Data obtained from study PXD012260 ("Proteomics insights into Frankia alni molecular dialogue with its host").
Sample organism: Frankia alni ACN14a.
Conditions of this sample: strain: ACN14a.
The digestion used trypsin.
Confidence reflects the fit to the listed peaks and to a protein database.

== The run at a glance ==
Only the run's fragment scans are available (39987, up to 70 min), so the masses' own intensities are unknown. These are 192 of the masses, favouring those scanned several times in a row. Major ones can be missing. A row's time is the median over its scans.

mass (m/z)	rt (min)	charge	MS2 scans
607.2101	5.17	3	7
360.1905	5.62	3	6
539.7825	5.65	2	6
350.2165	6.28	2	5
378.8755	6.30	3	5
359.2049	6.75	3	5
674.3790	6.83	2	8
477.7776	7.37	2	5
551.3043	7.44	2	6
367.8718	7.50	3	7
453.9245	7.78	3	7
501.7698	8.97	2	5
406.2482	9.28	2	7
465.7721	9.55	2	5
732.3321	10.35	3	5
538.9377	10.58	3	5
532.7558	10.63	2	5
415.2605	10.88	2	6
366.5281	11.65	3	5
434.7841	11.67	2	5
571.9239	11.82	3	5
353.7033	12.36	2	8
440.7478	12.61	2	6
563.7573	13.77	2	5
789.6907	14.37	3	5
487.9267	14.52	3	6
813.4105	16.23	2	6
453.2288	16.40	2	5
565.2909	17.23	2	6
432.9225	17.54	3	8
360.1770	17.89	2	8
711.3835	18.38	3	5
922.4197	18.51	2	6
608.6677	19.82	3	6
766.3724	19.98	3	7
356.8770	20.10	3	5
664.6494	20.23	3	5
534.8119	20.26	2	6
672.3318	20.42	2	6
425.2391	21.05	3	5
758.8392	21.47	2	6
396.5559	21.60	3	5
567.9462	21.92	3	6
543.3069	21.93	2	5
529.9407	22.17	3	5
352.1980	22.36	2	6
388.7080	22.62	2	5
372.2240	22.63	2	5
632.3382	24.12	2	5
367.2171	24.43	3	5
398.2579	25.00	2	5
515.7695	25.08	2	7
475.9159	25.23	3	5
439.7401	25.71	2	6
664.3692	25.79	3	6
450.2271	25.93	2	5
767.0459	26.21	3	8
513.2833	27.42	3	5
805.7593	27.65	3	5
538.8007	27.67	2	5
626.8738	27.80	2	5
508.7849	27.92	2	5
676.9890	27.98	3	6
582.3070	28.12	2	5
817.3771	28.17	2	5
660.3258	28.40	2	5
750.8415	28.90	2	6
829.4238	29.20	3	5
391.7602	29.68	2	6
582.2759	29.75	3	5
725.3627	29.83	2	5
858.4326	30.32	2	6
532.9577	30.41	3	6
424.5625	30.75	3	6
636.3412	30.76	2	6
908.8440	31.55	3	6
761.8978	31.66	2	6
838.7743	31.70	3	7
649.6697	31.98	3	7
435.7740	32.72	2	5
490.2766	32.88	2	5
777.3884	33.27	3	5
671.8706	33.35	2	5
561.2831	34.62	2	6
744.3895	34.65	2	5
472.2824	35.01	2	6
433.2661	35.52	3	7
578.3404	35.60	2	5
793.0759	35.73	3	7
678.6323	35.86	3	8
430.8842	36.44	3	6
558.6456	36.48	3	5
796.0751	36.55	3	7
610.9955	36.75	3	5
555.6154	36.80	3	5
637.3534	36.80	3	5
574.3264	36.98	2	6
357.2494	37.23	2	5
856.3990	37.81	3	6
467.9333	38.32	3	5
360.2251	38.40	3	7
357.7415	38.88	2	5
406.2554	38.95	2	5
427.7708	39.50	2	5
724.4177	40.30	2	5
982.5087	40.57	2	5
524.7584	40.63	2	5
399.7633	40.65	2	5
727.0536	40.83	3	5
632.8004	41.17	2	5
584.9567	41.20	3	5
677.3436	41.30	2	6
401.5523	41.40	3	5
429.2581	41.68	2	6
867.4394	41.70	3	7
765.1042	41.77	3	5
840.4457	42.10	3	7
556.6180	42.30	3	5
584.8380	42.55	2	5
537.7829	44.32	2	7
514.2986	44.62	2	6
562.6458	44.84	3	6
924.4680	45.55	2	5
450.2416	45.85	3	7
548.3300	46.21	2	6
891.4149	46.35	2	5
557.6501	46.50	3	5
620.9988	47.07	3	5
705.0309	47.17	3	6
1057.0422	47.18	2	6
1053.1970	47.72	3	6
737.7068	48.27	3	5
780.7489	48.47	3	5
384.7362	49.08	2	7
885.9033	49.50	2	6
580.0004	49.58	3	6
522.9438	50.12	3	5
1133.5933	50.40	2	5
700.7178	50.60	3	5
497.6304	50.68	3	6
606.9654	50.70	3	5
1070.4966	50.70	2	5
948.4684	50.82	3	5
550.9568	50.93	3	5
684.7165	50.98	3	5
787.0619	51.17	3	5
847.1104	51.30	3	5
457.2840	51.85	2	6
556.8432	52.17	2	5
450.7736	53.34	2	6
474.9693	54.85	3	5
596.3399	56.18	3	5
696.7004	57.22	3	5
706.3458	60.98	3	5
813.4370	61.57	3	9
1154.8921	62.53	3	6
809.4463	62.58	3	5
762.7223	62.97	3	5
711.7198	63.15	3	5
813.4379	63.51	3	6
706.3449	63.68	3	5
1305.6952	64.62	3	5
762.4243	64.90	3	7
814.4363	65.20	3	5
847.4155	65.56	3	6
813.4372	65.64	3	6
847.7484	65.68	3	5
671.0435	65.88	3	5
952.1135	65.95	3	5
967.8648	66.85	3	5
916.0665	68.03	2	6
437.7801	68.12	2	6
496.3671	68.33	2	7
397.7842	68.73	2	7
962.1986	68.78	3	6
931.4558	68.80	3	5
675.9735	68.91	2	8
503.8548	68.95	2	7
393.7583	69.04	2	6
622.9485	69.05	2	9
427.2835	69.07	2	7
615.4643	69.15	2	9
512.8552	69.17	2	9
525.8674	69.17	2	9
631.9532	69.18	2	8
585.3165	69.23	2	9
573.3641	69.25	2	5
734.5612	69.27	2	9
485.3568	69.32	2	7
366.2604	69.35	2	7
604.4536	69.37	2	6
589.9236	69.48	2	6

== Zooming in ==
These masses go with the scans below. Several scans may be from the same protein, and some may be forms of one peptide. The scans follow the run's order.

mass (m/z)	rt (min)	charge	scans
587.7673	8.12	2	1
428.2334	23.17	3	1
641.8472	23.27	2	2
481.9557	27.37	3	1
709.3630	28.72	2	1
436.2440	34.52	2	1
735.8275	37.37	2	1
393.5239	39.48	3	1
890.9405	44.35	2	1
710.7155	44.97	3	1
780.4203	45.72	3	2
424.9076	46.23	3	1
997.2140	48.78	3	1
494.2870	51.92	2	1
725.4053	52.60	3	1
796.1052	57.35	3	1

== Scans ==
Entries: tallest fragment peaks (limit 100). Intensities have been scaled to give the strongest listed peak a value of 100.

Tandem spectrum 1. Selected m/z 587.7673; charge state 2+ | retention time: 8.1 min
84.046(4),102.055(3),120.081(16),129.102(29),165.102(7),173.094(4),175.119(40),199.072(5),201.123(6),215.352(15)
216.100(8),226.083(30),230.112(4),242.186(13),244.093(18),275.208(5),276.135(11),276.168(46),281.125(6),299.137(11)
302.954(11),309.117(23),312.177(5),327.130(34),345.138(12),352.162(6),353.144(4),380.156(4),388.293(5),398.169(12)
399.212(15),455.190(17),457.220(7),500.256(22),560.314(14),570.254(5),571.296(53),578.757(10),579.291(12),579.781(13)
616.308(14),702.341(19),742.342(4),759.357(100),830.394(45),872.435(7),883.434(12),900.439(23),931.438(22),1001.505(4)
Suggested sequence: ENTAGMATSHR
Confidence in the match: secure
Protein: Protein-export membrane protein SecF (secF, Q0RNU2)
Annotated peaks:
84.046,Imm-E-H2O
102.055,a(1)
173.094,TA internal
175.119,y(1)
216.100,a(2)
226.083,b(2)-H2O
230.112,TAG internal
244.093,b(2)
312.177,y(2)
327.130,b(3)-H2O
345.138,b(3)
398.169,b(4)-H2O
399.212,y(3)
455.190,b(5)-H2O
457.220,y(9)-H2O++
500.256,y(4)
571.296,y(5)
578.757,precursor-H2O++
702.341,y(6)
742.342,y(7)-NH3
759.357,y(7)
830.394,y(8)
931.438,y(9)

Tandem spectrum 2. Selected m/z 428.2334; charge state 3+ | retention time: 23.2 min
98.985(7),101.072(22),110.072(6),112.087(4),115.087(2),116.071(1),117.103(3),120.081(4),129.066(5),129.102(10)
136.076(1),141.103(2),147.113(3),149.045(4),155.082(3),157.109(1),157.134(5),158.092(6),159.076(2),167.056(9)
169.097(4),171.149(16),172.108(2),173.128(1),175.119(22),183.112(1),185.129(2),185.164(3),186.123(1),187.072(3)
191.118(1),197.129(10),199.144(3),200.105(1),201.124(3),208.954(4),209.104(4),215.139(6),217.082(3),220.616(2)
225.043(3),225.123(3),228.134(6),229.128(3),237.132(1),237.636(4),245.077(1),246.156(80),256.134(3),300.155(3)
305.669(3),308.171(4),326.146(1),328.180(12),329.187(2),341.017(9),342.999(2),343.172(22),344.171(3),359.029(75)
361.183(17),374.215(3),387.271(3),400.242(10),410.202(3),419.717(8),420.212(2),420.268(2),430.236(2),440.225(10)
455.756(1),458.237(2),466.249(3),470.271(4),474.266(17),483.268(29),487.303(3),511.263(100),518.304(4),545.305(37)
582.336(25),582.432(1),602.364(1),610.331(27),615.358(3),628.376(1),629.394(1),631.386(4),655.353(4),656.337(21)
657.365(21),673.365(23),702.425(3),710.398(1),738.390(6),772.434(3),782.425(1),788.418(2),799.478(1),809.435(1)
Suggested sequence: RGEPAVQALDAR
Confidence in the match: secure
Protein: Protein-export membrane protein SecF (secF, Q0RNU2)
Annotated peaks:
101.072,Imm-Q
112.087,Imm-R-NH3
141.103,PA-CO internal
157.109,y(1)-H2O
157.134,AL-CO internal
158.092,y(1)-NH3
159.076,GE-CO internal
169.097,PA internal
172.108,QA-CO internal
175.119,y(1)
185.129,AL internal
187.072,GE internal
200.105,QA internal
220.616,b(4)++
228.134,VQ internal
229.128,y(2)-NH3
237.636,y(4)++
246.156,y(2)
256.134,b(5)++
300.155,ALD internal
305.669,b(6)++
326.146,b(3)-NH3
328.180,y(6)-H2O++
343.172,b(3)
361.183,y(3)
440.225,b(4)
474.266,y(4)
483.268,a(5)
511.263,b(5)
545.305,y(5)
582.336,a(6)
610.331,b(6)
655.353,y(6)-H2O
656.337,y(6)-NH3
673.365,y(6)
710.398,a(7)
738.390,b(7)
772.434,y(7)
809.435,b(8)

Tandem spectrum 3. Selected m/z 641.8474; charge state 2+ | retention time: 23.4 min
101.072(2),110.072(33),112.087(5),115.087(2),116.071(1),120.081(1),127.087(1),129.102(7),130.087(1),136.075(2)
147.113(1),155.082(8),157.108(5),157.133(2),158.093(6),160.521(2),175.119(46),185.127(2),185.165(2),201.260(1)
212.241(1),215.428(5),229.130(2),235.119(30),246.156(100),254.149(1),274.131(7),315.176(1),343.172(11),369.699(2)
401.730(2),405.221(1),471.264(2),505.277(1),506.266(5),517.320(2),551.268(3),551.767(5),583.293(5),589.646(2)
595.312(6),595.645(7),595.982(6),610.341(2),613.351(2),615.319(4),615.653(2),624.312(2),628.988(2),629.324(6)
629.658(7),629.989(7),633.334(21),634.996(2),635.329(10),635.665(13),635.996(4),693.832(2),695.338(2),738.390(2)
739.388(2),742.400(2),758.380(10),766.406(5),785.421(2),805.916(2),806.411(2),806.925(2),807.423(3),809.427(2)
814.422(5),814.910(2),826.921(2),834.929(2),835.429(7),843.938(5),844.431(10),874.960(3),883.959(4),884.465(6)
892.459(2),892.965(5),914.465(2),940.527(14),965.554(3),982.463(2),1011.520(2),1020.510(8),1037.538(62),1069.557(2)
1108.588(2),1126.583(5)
Same neutral mass as scan 2, in a different charge state and at about the same time. The peaks in common include that scan's b(3), b(6), b(7), b(8), y(1) and y(2).
Suggested sequence: RGEPAVQALDAR
Confidence in the match: secure
Protein: Protein-export membrane protein SecF (secF, Q0RNU2)
Annotated peaks:
101.072,Imm-Q
112.087,Imm-R-NH3
157.108,y(1)-H2O
157.133,AL-CO internal
158.093,y(1)-NH3
175.119,y(1)
185.127,AL internal
229.130,y(2)-NH3
246.156,y(2)
315.176,a(3)
343.172,b(3)
369.699,b(7)++
405.221,b(8)++
610.341,b(6)
633.334,precursor-NH3++
738.390,b(7)
809.427,b(8)
940.527,y(9)
1020.510,b(10)-NH3
1037.538,b(10)
1069.557,y(10)
1108.588,b(11)
1126.583,y(11)

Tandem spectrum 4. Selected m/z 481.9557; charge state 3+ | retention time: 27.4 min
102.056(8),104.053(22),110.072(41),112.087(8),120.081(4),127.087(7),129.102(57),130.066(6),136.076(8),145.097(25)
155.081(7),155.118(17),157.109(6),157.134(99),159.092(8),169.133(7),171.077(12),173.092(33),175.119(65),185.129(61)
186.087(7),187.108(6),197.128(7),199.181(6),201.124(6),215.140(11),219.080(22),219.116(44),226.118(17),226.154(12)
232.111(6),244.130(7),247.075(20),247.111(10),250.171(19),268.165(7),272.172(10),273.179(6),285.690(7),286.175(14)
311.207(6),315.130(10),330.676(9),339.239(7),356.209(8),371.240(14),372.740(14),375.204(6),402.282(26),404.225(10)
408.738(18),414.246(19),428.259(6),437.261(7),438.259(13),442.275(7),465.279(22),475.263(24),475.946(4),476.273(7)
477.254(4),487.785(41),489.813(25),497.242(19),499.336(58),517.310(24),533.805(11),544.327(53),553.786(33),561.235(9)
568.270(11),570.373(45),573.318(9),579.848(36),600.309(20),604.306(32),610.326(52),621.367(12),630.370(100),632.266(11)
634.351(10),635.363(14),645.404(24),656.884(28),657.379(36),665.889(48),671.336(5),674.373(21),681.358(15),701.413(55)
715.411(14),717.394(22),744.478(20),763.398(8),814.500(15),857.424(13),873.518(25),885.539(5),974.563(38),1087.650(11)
Suggested sequence: LATALTEVKDKVR
Confidence in the match: secure
Protein: Recombination protein RecR (recR, Q0RT19)
Annotated peaks:
102.056,Imm-E
112.087,Imm-R-NH3
145.097,AT-CO internal
155.081,AT-H2O internal
157.109,y(1)-H2O
157.134,a(2)
173.092,AT internal
175.119,y(1)
185.129,b(2)
197.128,LT-H2O internal
215.140,LT internal
244.130,KD internal
268.165,b(3)-H2O
286.175,b(3)
372.740,y(6)++
402.282,y(3)
428.259,y(7)-H2O++
437.261,y(7)++
487.785,y(8)++
517.310,y(4)
544.327,y(9)++
579.848,y(10)++
621.367,y(11)-H2O++
630.370,y(11)++
645.404,y(5)
656.884,y(12)-H2O++
657.379,y(12)-NH3++
665.889,y(12)++
744.478,y(6)
873.518,y(7)
974.563,y(8)
1087.650,y(9)

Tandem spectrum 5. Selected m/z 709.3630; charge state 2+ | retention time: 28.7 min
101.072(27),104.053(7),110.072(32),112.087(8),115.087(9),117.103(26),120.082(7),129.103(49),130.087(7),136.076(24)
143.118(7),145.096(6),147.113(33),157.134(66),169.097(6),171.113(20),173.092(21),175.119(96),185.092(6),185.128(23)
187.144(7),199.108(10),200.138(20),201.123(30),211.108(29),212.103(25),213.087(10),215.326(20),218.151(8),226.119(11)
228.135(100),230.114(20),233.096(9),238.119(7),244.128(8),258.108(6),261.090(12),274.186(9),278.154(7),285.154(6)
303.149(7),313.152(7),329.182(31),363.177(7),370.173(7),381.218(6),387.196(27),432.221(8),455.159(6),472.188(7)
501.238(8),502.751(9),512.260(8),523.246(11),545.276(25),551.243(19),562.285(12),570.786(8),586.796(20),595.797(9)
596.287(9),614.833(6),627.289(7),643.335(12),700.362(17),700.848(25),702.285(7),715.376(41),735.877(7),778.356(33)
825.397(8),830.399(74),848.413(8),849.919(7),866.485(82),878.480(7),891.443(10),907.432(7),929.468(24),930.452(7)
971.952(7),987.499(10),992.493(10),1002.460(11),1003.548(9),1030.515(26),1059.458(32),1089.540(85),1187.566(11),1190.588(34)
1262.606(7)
Suggested sequence: VQTPTLTDAQTDK
Confidence in the match: secure
Protein: Protein-export membrane protein SecF (secF, Q0RNU2)
Annotated peaks:
101.072,Imm-Q
129.103,y(1)-H2O
130.087,y(1)-NH3
147.113,y(1)
200.138,a(2)
211.108,b(2)-NH3
228.135,b(2)
244.128,y(2)-H2O
329.182,b(3)
545.276,y(10)++
562.285,y(5)
586.796,y(11)-H2O++
595.797,y(11)++
700.362,precursor-H2O++
700.848,precursor-NH3++
778.356,y(7)
891.443,y(8)
992.493,y(9)
1089.540,y(10)
1190.588,y(11)

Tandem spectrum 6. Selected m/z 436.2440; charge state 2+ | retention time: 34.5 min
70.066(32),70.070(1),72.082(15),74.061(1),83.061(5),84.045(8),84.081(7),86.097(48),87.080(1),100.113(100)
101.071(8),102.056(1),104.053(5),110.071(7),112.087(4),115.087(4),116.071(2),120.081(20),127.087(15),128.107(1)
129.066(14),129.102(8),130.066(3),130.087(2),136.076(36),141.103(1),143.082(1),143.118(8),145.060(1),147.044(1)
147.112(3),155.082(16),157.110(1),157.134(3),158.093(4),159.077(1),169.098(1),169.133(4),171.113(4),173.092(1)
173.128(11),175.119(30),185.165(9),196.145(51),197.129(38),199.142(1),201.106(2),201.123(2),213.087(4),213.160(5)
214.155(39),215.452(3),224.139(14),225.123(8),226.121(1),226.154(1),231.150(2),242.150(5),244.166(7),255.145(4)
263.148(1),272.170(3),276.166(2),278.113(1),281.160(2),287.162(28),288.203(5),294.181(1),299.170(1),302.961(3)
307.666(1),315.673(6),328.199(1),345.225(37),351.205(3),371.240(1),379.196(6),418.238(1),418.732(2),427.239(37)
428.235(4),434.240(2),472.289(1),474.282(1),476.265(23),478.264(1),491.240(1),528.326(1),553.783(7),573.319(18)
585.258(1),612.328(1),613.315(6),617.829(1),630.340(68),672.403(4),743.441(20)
Suggested sequence: QIGPMGLR
Confidence in the match: secure
Protein: Recombination protein RecR (recR, Q0RT19)
Annotated peaks:
70.066,Imm-P
84.045,Imm-Q-NH3
86.097,Imm-L/I
101.071,a(1)
104.053,Imm-M
112.087,Imm-R-NH3
127.087,GP-CO internal
143.118,IG-CO internal
155.082,GP internal
157.110,y(1)-H2O
158.093,y(1)-NH3
171.113,IG internal
175.119,y(1)
214.155,a(2)
224.139,b(2)-H2O
225.123,b(2)-NH3
242.150,b(2)
281.160,b(3)-H2O
287.162,y(5)++
288.203,y(2)
299.170,b(3)
315.673,y(6)++
328.199,y(3)-NH3
345.225,y(3)
379.196,b(4)-NH3
427.239,precursor-H2O++
476.265,y(4)
573.319,y(5)
613.315,y(6)-NH3
630.340,y(6)

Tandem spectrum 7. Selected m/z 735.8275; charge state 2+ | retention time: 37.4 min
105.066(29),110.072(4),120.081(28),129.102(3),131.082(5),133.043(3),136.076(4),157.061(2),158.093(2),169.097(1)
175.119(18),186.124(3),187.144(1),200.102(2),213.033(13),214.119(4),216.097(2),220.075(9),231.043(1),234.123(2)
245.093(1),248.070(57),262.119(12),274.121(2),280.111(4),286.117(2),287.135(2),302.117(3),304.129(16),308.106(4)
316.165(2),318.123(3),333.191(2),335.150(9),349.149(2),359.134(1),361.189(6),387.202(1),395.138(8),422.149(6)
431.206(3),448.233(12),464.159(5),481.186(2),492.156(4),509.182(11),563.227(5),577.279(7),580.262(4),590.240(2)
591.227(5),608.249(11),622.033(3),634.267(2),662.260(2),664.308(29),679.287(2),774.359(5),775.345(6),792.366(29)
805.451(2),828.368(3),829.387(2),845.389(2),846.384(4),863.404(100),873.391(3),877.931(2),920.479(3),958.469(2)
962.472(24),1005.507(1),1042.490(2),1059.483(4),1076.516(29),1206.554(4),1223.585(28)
Suggested sequence: SC(+57.02)FNVAQSELC(+57.02)R
Confidence in the match: secure
Protein: Recombination protein RecR (recR, Q0RT19)
Annotated peaks:
120.081,Imm-F
133.043,Imm-C(cam)
158.093,y(1)-NH3
175.119,y(1)
186.124,NV-CO internal
200.102,AQ internal
214.119,NV internal
216.097,QS internal
220.075,a(2)
234.123,FN-CO internal
248.070,b(2)
262.119,FN internal
274.121,LC(+57.02) internal
280.111,C(+57.02)F-CO internal
287.135,AQS internal
308.106,C(+57.02)F internal
318.123,y(2)-NH3
335.150,y(2)
361.189,FNV internal
395.138,b(3)
422.149,C(+57.02)FN internal
431.206,y(3)-NH3
448.233,y(3)
481.186,a(4)
492.156,b(4)-NH3
509.182,b(4)
577.279,y(4)
590.240,b(5)-H2O
591.227,b(5)-NH3
608.249,b(5)
662.260,b(6)-NH3
664.308,y(5)
679.287,b(6)
774.359,y(6)-H2O
775.345,y(6)-NH3
792.366,y(6)
845.389,y(7)-H2O
846.384,y(7)-NH3
863.404,y(7)
962.472,y(8)
1059.483,y(9)-NH3
1076.516,y(9)
1206.554,y(10)-NH3
1223.585,y(10)

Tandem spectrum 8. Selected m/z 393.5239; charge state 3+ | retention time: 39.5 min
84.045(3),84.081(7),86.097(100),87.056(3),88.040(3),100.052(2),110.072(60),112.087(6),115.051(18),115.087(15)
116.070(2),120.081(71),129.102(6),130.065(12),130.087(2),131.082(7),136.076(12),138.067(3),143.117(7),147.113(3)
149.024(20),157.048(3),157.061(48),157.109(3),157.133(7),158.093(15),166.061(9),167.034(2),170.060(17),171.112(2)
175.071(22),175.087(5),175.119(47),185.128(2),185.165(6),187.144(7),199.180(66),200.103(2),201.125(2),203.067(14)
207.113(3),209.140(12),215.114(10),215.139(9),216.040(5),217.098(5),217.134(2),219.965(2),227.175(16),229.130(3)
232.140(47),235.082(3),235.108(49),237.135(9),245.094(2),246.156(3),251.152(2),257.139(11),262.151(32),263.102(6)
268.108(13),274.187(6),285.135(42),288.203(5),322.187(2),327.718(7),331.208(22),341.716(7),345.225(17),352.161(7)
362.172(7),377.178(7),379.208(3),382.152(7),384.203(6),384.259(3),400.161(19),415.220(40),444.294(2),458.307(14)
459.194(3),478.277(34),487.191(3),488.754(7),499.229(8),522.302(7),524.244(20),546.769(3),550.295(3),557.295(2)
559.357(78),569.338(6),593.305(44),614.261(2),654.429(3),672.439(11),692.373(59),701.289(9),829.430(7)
Suggested sequence: SDFHVDFVGR
Confidence in the match: secure
Protein: Protein-export membrane protein SecF (secF, Q0RNU2)
Annotated peaks:
88.040,Imm-D
110.072,Imm-H
112.087,Imm-R-NH3
120.081,Imm-F
157.109,y(1)-H2O
158.093,y(1)-NH3
175.071,a(2)
175.119,y(1)
203.067,b(2)
215.114,y(2)-NH3
232.140,y(2)
331.208,y(3)
352.161,HVD internal
362.172,VDF internal
384.203,FHV internal
400.161,DFH internal
415.220,y(7)++
478.277,y(4)
487.191,b(4)
488.754,y(8)++
499.229,DFHV internal
593.305,y(5)
692.373,y(6)
701.289,b(6)
829.430,y(7)

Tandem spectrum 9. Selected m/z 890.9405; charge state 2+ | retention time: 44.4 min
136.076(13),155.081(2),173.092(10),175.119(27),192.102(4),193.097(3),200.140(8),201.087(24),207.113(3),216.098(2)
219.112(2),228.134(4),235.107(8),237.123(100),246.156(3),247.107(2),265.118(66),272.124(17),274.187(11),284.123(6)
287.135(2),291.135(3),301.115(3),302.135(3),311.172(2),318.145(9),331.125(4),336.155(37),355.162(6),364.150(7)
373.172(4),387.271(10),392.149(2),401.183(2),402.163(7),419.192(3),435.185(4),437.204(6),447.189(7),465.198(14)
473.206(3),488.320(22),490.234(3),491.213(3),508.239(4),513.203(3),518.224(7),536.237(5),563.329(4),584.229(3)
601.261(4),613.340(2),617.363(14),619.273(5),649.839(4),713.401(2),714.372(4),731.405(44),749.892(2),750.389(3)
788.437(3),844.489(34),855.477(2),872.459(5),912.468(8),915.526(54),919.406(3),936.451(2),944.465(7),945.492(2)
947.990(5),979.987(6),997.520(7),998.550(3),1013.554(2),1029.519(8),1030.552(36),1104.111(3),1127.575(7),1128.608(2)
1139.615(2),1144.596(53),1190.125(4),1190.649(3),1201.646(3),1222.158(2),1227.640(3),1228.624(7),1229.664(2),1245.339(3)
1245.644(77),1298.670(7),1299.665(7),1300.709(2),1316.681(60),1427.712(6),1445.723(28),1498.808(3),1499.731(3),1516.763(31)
Suggested sequence: TYAEATNDALNETLVR
Confidence in the match: secure
Protein: Protein-export membrane protein SecF (secF, Q0RNU2)
Annotated peaks:
136.076,Imm-Y
155.081,AT-H2O internal
173.092,AT internal
175.119,y(1)
200.140,LN-CO internal
201.087,AE internal
207.113,YA-CO internal
216.098,TN internal
228.134,LN internal
235.107,YA internal
237.123,a(2)
247.107,b(2)-H2O
265.118,b(2)
272.124,AEA internal
274.187,y(2)
284.123,EAT-H2O internal
287.135,ATN internal
301.115,NDA internal
302.135,EAT internal
318.145,b(3)-H2O
331.125,TND internal
336.155,b(3)
364.150,YAE internal
373.172,AEAT internal
387.271,y(3)
402.163,ATND internal
435.185,YAEA internal
437.204,a(4)
447.189,b(4)-H2O
465.198,b(4)
488.320,y(4)
508.239,a(5)
518.224,b(5)-H2O
536.237,b(5)
617.363,y(5)
619.273,b(6)-H2O
649.839,y(12)-H2O++
713.401,y(6)-H2O
714.372,y(6)-NH3
731.405,y(6)
844.489,y(7)
915.526,y(8)
1030.552,y(9)
1127.575,y(10)-NH3
1144.596,y(10)
1227.640,y(11)-H2O
1228.624,y(11)-NH3
1245.644,y(11)
1298.670,y(12)-H2O
1299.665,y(12)-NH3
1316.681,y(12)
1427.712,y(13)-H2O
1445.723,y(13)
1499.731,y(14)-NH3
1516.763,y(14)

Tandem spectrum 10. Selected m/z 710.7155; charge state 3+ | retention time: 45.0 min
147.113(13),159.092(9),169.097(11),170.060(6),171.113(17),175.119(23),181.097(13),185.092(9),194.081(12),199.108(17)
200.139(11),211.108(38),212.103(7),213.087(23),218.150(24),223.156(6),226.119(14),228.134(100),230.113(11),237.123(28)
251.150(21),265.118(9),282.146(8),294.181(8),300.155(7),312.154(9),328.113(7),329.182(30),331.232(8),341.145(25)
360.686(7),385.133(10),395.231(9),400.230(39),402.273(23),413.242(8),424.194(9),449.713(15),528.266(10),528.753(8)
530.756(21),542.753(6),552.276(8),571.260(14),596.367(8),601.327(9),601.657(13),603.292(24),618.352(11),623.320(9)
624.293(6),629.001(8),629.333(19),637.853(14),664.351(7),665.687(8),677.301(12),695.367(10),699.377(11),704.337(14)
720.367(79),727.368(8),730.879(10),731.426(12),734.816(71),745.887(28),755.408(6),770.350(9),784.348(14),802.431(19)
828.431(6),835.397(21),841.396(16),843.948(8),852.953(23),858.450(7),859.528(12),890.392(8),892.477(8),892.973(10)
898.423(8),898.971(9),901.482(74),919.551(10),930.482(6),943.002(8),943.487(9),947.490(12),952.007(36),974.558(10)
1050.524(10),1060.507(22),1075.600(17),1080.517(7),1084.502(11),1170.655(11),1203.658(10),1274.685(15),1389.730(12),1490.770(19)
Relative to scan 5, this peptide measures about 712.41 Da heavier. Shared peaks include scan 5's b(2), b(3) and y(1). Moved by the same mass, divided by the ion's charge: scan 5's y(5) to 1274.685 (y(12) here), y(7) to 1490.770 (y(14) here), y(10)++ to 901.482 (y(17)++ here), y(11)++ to 952.007 (y(18)++ here).
Suggested sequence: VQTPTLTDAQTDKLTDALAK
Confidence in the match: secure
Protein: Protein-export membrane protein SecF (secF, Q0RNU2)
Annotated peaks:
147.113,y(1)
171.113,TP-CO internal
181.097,TP-H2O internal
199.108,TP internal
200.139,a(2)
211.108,b(2)-NH3
212.103,QT-H2O internal
218.150,y(2)
228.134,b(2)
230.113,QT internal
282.146,TPT-H2O internal
300.155,TPT internal
312.154,b(3)-NH3
329.182,b(3)
331.232,y(3)
402.273,y(4)
413.242,TPTL internal
528.266,PTLTD internal
601.327,y(6)-NH3
618.352,y(6)
629.333,y(12)-NH3++
637.853,y(12)++
695.367,y(13)++
731.426,y(7)
745.887,y(14)++
802.431,y(15)++
843.948,y(16)-H2O++
852.953,y(16)++
859.528,y(8)
892.477,y(17)-H2O++
892.973,y(17)-NH3++
901.482,y(17)++
943.002,y(18)-H2O++
943.487,y(18)-NH3++
952.007,y(18)++
974.558,y(9)
1075.600,y(10)
1203.658,y(11)
1274.685,y(12)
1389.730,y(13)
1490.770,y(14)

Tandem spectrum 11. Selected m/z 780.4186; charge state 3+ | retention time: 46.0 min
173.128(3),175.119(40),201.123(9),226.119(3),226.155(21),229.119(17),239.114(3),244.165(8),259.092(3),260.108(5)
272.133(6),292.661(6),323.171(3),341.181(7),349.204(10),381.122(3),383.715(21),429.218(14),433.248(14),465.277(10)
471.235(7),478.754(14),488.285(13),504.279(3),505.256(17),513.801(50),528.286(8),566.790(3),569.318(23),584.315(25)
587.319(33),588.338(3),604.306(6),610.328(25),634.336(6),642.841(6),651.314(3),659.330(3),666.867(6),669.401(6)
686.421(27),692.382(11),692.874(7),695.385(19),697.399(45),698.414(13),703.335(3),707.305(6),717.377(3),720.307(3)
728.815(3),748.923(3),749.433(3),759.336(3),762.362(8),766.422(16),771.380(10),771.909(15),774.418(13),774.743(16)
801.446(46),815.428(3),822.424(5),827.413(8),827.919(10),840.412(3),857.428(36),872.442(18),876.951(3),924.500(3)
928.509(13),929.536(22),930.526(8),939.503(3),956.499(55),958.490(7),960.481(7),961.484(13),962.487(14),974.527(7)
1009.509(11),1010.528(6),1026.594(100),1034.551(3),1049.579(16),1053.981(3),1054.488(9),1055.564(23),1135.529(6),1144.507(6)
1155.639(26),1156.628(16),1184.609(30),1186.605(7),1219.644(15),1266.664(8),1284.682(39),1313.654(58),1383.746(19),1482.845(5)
Suggested sequence: RDQALIC(+57.02)VVEEPKDVVAIER
Confidence in the match: secure
Protein: Recombination protein RecR (recR, Q0RT19)
Annotated peaks:
175.119,y(1)
201.123,VE-CO internal
226.155,PK internal
229.119,VE internal
259.092,EE internal
260.108,C(+57.02)V internal
272.133,b(2)
292.661,b(5)++
341.181,PKD internal
349.204,b(6)++
429.218,b(7)++
465.277,y(8)++
471.235,b(4)
478.754,b(8)++
488.285,y(4)
513.801,y(9)++
528.286,b(9)++
569.318,y(10)-H2O++
584.315,b(5)
634.336,y(11)-NH3++
642.841,y(11)++
669.401,y(6)-NH3
686.421,y(6)
692.382,y(12)++
697.399,b(6)
774.418,precursor-H2O+++
774.743,precursor-NH3+++
801.446,y(7)
827.413,b(14)++
827.919,b(14)++ iso1
840.412,b(7)-NH3
857.428,b(7)
876.951,b(15)++
928.509,a(8)
929.536,y(8)
956.499,b(8)
1026.594,y(9)
1034.551,y(18)++
1055.564,b(9)
1155.639,y(10)
1184.609,b(10)
1266.664,y(11)-H2O
1284.682,y(11)
1313.654,b(11)
1383.746,y(12)

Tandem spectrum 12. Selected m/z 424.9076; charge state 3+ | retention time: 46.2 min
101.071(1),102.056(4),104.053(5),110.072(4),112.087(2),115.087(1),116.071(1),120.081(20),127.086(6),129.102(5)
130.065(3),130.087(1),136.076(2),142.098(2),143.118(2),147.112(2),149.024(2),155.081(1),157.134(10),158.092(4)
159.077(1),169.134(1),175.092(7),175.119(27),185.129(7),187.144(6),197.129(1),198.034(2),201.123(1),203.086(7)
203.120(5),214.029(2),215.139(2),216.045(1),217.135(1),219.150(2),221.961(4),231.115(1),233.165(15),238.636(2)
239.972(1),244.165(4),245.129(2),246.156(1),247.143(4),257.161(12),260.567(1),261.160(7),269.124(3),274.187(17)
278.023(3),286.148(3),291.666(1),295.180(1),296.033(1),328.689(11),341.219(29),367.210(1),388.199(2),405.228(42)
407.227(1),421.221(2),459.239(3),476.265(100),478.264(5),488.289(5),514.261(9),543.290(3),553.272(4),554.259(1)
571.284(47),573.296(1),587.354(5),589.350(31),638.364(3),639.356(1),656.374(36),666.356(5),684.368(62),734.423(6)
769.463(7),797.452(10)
Suggested sequence: ERVEGLLAMVR
Confidence in the match: secure
Protein: ABC-type (ATP-binding cassette-type) ATPase (FRAAL5769, Q0RDR5)
Annotated peaks:
102.056,a(1)
104.053,Imm-M
112.087,Imm-R-NH3
157.134,LA-CO internal
158.092,y(1)-NH3
175.092,AM-CO internal
175.119,y(1)
185.129,LA internal
203.086,AM internal
203.120,y(3)++
231.115,MV internal
238.636,y(4)++
257.161,y(2)-NH3
269.124,b(2)-NH3
274.187,y(2)
286.148,b(2)
295.180,y(5)++
367.210,b(3)-H2O
388.199,y(3)-NH3
405.228,y(3)
459.239,y(4)-NH3
476.265,y(4)
514.261,b(4)
543.290,a(5)
553.272,b(5)-H2O
554.259,b(5)-NH3
571.284,b(5)
589.350,y(5)
656.374,a(6)
666.356,b(6)-H2O
684.368,b(6)
797.452,b(7)

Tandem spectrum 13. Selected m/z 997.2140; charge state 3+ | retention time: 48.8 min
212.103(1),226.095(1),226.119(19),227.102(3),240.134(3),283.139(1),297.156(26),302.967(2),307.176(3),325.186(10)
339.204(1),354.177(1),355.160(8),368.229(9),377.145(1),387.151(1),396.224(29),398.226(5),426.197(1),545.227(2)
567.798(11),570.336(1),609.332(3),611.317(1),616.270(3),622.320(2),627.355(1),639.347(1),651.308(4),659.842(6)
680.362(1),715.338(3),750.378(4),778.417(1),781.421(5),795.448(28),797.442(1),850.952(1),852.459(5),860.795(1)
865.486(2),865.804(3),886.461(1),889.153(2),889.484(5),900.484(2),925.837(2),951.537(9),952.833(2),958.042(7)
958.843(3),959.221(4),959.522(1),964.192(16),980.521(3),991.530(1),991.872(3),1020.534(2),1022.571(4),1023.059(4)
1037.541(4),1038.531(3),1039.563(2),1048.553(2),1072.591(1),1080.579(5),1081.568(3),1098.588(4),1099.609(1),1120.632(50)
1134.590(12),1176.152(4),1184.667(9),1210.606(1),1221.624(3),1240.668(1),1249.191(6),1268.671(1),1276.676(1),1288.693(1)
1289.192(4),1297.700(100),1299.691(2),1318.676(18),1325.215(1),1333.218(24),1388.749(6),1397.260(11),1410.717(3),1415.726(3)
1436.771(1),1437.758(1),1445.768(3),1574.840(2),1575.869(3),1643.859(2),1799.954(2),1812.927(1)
Suggested sequence: VPQAPEQPVEALRPVQAVEGVPAGPGVAAR
Confidence in the match: secure
Protein: L-lysine-epsilon aminotransferase (lat, Q0RHH1)
Annotated peaks:
212.103,GPG internal
226.119,PQ internal
227.102,PE internal
283.139,AGPG internal
297.156,PQA internal
307.176,b(3)-H2O
325.186,b(3)
355.160,PEQ internal
368.229,a(4)
396.224,b(4)
398.226,y(9)++
426.197,QAPE internal
570.336,y(6)
622.320,b(6)
627.355,y(7)
651.308,PQAPEQ internal
750.378,b(7)
778.417,y(9)-NH3
795.448,y(9)
797.442,b(15)-H2O++
889.153,y(27)+++
889.484,y(27)+++ iso1
951.537,y(11)
958.042,y(20)++
964.192,y(29)+++
991.530,precursor-NH3+++
991.872,precursor-NH3+++ iso1
1022.571,y(21)++
1039.563,b(20)-H2O++
1048.553,b(20)++
1080.579,y(12)
1120.632,y(23)++
1176.152,y(24)-NH3++
1184.667,y(24)++
1240.668,y(25)-NH3++
1249.191,y(25)++
1288.693,y(26)-H2O++
1289.192,y(26)-NH3++
1297.700,y(26)++
1333.218,y(27)++
1388.749,y(28)-NH3++
1397.260,y(28)++
1436.771,y(29)-H2O++
1445.768,y(29)++
1574.840,y(17)

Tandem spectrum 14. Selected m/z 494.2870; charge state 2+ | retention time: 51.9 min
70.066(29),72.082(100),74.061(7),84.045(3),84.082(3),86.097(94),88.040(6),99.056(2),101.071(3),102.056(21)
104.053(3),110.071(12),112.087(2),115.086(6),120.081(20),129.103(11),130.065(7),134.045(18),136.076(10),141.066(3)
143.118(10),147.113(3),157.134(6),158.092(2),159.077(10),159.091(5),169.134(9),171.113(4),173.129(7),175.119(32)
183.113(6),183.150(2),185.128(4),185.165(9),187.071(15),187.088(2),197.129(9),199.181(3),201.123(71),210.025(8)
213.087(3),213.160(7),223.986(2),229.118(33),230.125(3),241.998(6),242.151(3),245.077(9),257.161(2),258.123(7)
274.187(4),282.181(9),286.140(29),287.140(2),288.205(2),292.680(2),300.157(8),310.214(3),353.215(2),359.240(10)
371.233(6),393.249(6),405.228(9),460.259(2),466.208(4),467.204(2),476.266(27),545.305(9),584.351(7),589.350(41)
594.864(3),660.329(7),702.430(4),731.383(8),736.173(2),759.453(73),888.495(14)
Compared with scan 12, this peptide measures about 285.14 Da lighter. Shared peaks include scan 12's y(1), y(2), y(3), y(4) and y(5). Shifted by that mass: scan 12's b(4) to 229.118 (b(2) here), b(5) to 286.140 (b(3) here).
Suggested sequence: VEGLLAMVR
Confidence in the match: secure
Protein: ABC-type (ATP-binding cassette-type) ATPase (FRAAL5769, Q0RDR5)
Annotated peaks:
72.082,Imm-V
84.045,Imm-E-H2O
86.097,Imm-L/I
102.056,Imm-E
104.053,Imm-M
112.087,Imm-R-NH3
143.118,GL-CO internal
157.134,LA-CO internal
158.092,y(1)-NH3
159.077,EG-CO internal
171.113,GL internal
175.119,y(1)
185.128,LA internal
187.071,EG internal
201.123,a(2)
229.118,b(2)
230.125,y(4)-NH3++
257.161,y(2)-NH3
274.187,y(2)
286.140,b(3)
300.157,EGL internal
405.228,y(3)
476.266,y(4)
589.350,y(5)
702.430,y(6)
759.453,y(7)
888.495,y(8)

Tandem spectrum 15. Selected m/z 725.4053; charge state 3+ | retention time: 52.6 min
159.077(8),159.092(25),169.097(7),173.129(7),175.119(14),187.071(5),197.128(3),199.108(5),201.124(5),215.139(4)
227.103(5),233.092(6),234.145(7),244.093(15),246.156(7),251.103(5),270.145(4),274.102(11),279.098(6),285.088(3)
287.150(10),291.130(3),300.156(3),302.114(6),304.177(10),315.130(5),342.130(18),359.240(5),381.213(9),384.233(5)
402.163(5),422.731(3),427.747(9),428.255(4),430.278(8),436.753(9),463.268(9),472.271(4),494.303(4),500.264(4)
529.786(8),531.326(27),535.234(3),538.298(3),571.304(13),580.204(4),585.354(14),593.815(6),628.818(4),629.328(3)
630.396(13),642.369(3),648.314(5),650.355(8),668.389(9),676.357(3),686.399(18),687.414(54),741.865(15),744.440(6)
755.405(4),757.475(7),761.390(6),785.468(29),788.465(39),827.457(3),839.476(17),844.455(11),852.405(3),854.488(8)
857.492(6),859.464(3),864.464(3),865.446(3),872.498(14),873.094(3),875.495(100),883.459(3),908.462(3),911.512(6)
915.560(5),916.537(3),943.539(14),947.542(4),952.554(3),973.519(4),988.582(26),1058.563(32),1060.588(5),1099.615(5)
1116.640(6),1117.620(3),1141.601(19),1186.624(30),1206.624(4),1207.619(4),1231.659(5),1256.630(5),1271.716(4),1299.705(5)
Suggested sequence: FRPALTVSADQLSTGVTALAR
Confidence in the match: secure
Protein: L-lysine-epsilon aminotransferase (lat, Q0RHH1)
Annotated peaks:
159.077,SA internal
169.097,PA internal
173.129,TV-CO internal
175.119,y(1)
187.071,AD internal
197.128,LT-H2O internal
201.124,TV internal
215.139,LT internal
244.093,DQ internal
246.156,y(2)
274.102,SAD internal
287.150,b(2)-NH3
304.177,b(2)
315.130,ADQ internal
359.240,y(3)
384.233,b(7)-H2O++
402.163,SADQ internal
427.747,b(8)-H2O++
430.278,y(4)
436.753,b(8)++
463.268,b(9)-H2O++
472.271,b(4)
529.786,b(10)++
531.326,y(5)
585.354,b(5)
593.815,b(11)++
630.396,y(6)
650.355,b(12)++
668.389,b(6)-H2O
686.399,b(6)
687.414,y(7)
757.475,a(7)
785.468,b(7)
788.465,y(8)
854.488,b(8)-H2O
857.492,y(9)-H2O
872.498,b(8)
875.495,y(9)
943.539,b(9)
988.582,y(10)
1058.563,b(10)
1099.615,y(11)-NH3
1116.640,y(11)
1186.624,b(11)
1231.659,y(12)
1271.716,a(12)
1299.705,b(12)
Probably mixed in: YDWDNPEDPANDHLIFSK (3+), giving y(2) 234.145, b(2) 279.098, y(3) 381.213, b(4) 580.204, y(6) 744.440, y(7) 859.464, y(10) 1141.601, y(11) 1256.630

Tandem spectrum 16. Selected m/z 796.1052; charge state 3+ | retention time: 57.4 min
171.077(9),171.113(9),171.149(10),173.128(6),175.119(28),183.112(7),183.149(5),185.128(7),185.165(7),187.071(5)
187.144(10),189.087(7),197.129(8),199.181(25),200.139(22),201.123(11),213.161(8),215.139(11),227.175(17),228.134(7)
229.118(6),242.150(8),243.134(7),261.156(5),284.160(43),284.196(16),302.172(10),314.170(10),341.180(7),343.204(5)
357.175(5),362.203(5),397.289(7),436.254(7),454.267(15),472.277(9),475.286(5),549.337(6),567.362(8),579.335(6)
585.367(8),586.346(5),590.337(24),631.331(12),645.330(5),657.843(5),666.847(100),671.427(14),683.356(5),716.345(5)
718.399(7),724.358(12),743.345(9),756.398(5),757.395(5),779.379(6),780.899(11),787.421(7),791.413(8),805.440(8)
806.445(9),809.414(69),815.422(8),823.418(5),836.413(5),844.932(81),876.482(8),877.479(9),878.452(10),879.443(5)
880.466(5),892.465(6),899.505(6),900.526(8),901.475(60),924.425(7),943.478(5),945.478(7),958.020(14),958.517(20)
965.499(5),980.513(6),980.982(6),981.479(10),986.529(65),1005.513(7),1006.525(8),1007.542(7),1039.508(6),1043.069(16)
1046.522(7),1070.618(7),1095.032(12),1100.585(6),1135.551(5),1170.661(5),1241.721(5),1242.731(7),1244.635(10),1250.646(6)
Suggested sequence: STLLGLIAGLDAPTTGTVDTTGRR
Confidence in the match: secure
Protein: ABC-type (ATP-binding cassette-type) ATPase (FRAAL5769, Q0RDR5)
Annotated peaks:
171.077,b(2)-H2O
171.113,LG internal
173.128,TV-CO internal
175.119,y(1)
183.112,TV-H2O internal
185.128,IA internal
187.071,DA internal
187.144,TL-CO internal
189.087,b(2)
197.129,TL-H2O internal
199.181,LL-CO internal
201.123,TV internal
215.139,TL internal
227.175,LL internal
229.118,LD internal
242.150,IAG internal
284.160,b(3)-H2O
284.196,LLG internal
302.172,b(3)
357.175,AGLD internal
454.267,b(5)-H2O
472.277,b(5)
585.367,b(6)
590.337,y(5)
631.331,y(12)++
657.843,y(13)-H2O++
666.847,y(13)++
724.358,y(14)++
780.899,y(15)++
809.414,y(16)++
836.413,y(17)-NH3++
844.932,y(17)++
892.465,y(18)-H2O++
901.475,y(18)++
945.478,y(9)-NH3
958.020,y(19)++
958.517,y(19)++ iso1
986.529,y(20)++
1043.069,y(21)++
1046.522,y(10)-NH3
1244.635,y(12)-NH3

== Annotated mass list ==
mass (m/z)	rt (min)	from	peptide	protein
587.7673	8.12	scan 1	ENTAGMATSHR	secF
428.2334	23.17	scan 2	RGEPAVQALDAR	secF
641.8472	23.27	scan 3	RGEPAVQALDAR	secF
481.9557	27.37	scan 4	LATALTEVKDKVR	recR
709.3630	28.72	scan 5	VQTPTLTDAQTDK	secF
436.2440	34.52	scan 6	QIGPMGLR	recR
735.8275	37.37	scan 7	SC(+57.02)FNVAQSELC(+57.02)R	recR
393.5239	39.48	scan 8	SDFHVDFVGR	secF
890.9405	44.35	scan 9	TYAEATNDALNETLVR	secF
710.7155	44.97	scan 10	VQTPTLTDAQTDKLTDALAK	secF
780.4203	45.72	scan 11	RDQALIC(+57.02)VVEEPKDVVAIER	recR
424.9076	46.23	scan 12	ERVEGLLAMVR	ABC-type (ATP-binding cassette-type) ATPase (Q0RDR5)
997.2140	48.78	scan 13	VPQAPEQPVEALRPVQAVEGVPAGPGVAAR	lat
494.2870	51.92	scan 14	VEGLLAMVR	ABC-type (ATP-binding cassette-type) ATPase (Q0RDR5)
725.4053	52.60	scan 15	FRPALTVSADQLSTGVTALAR	lat
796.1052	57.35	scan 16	STLLGLIAGLDAPTTGTVDTTGRR	ABC-type (ATP-binding cassette-type) ATPase (Q0RDR5)

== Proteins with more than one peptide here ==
- Scans 1, 2, 3, 5, 8, 9 and 10: 6 peptides of Protein-export membrane protein SecF (secF, Q0RNU2). These scans cover residues 10-19, 94-113, 218-228, 230-245 and 304-315 of its 417 residues.
- Scans 4, 6, 7 and 11: 4 peptides of Recombination protein RecR (recR, Q0RT19). These scans cover residues 42-54, 58-69, 76-95 and 158-165 of its 199 residues.
- Scans 12, 14 and 16: 3 peptides of ABC-type (ATP-binding cassette-type) ATPase (FRAAL5769, Q0RDR5). These scans cover residues 53-76 and 112-122 of its 253 residues.
- Scans 13 and 15: 2 peptides of L-lysine-epsilon aminotransferase (lat, Q0RHH1). These scans cover residues 5-34 and 443-463 of its 474 residues.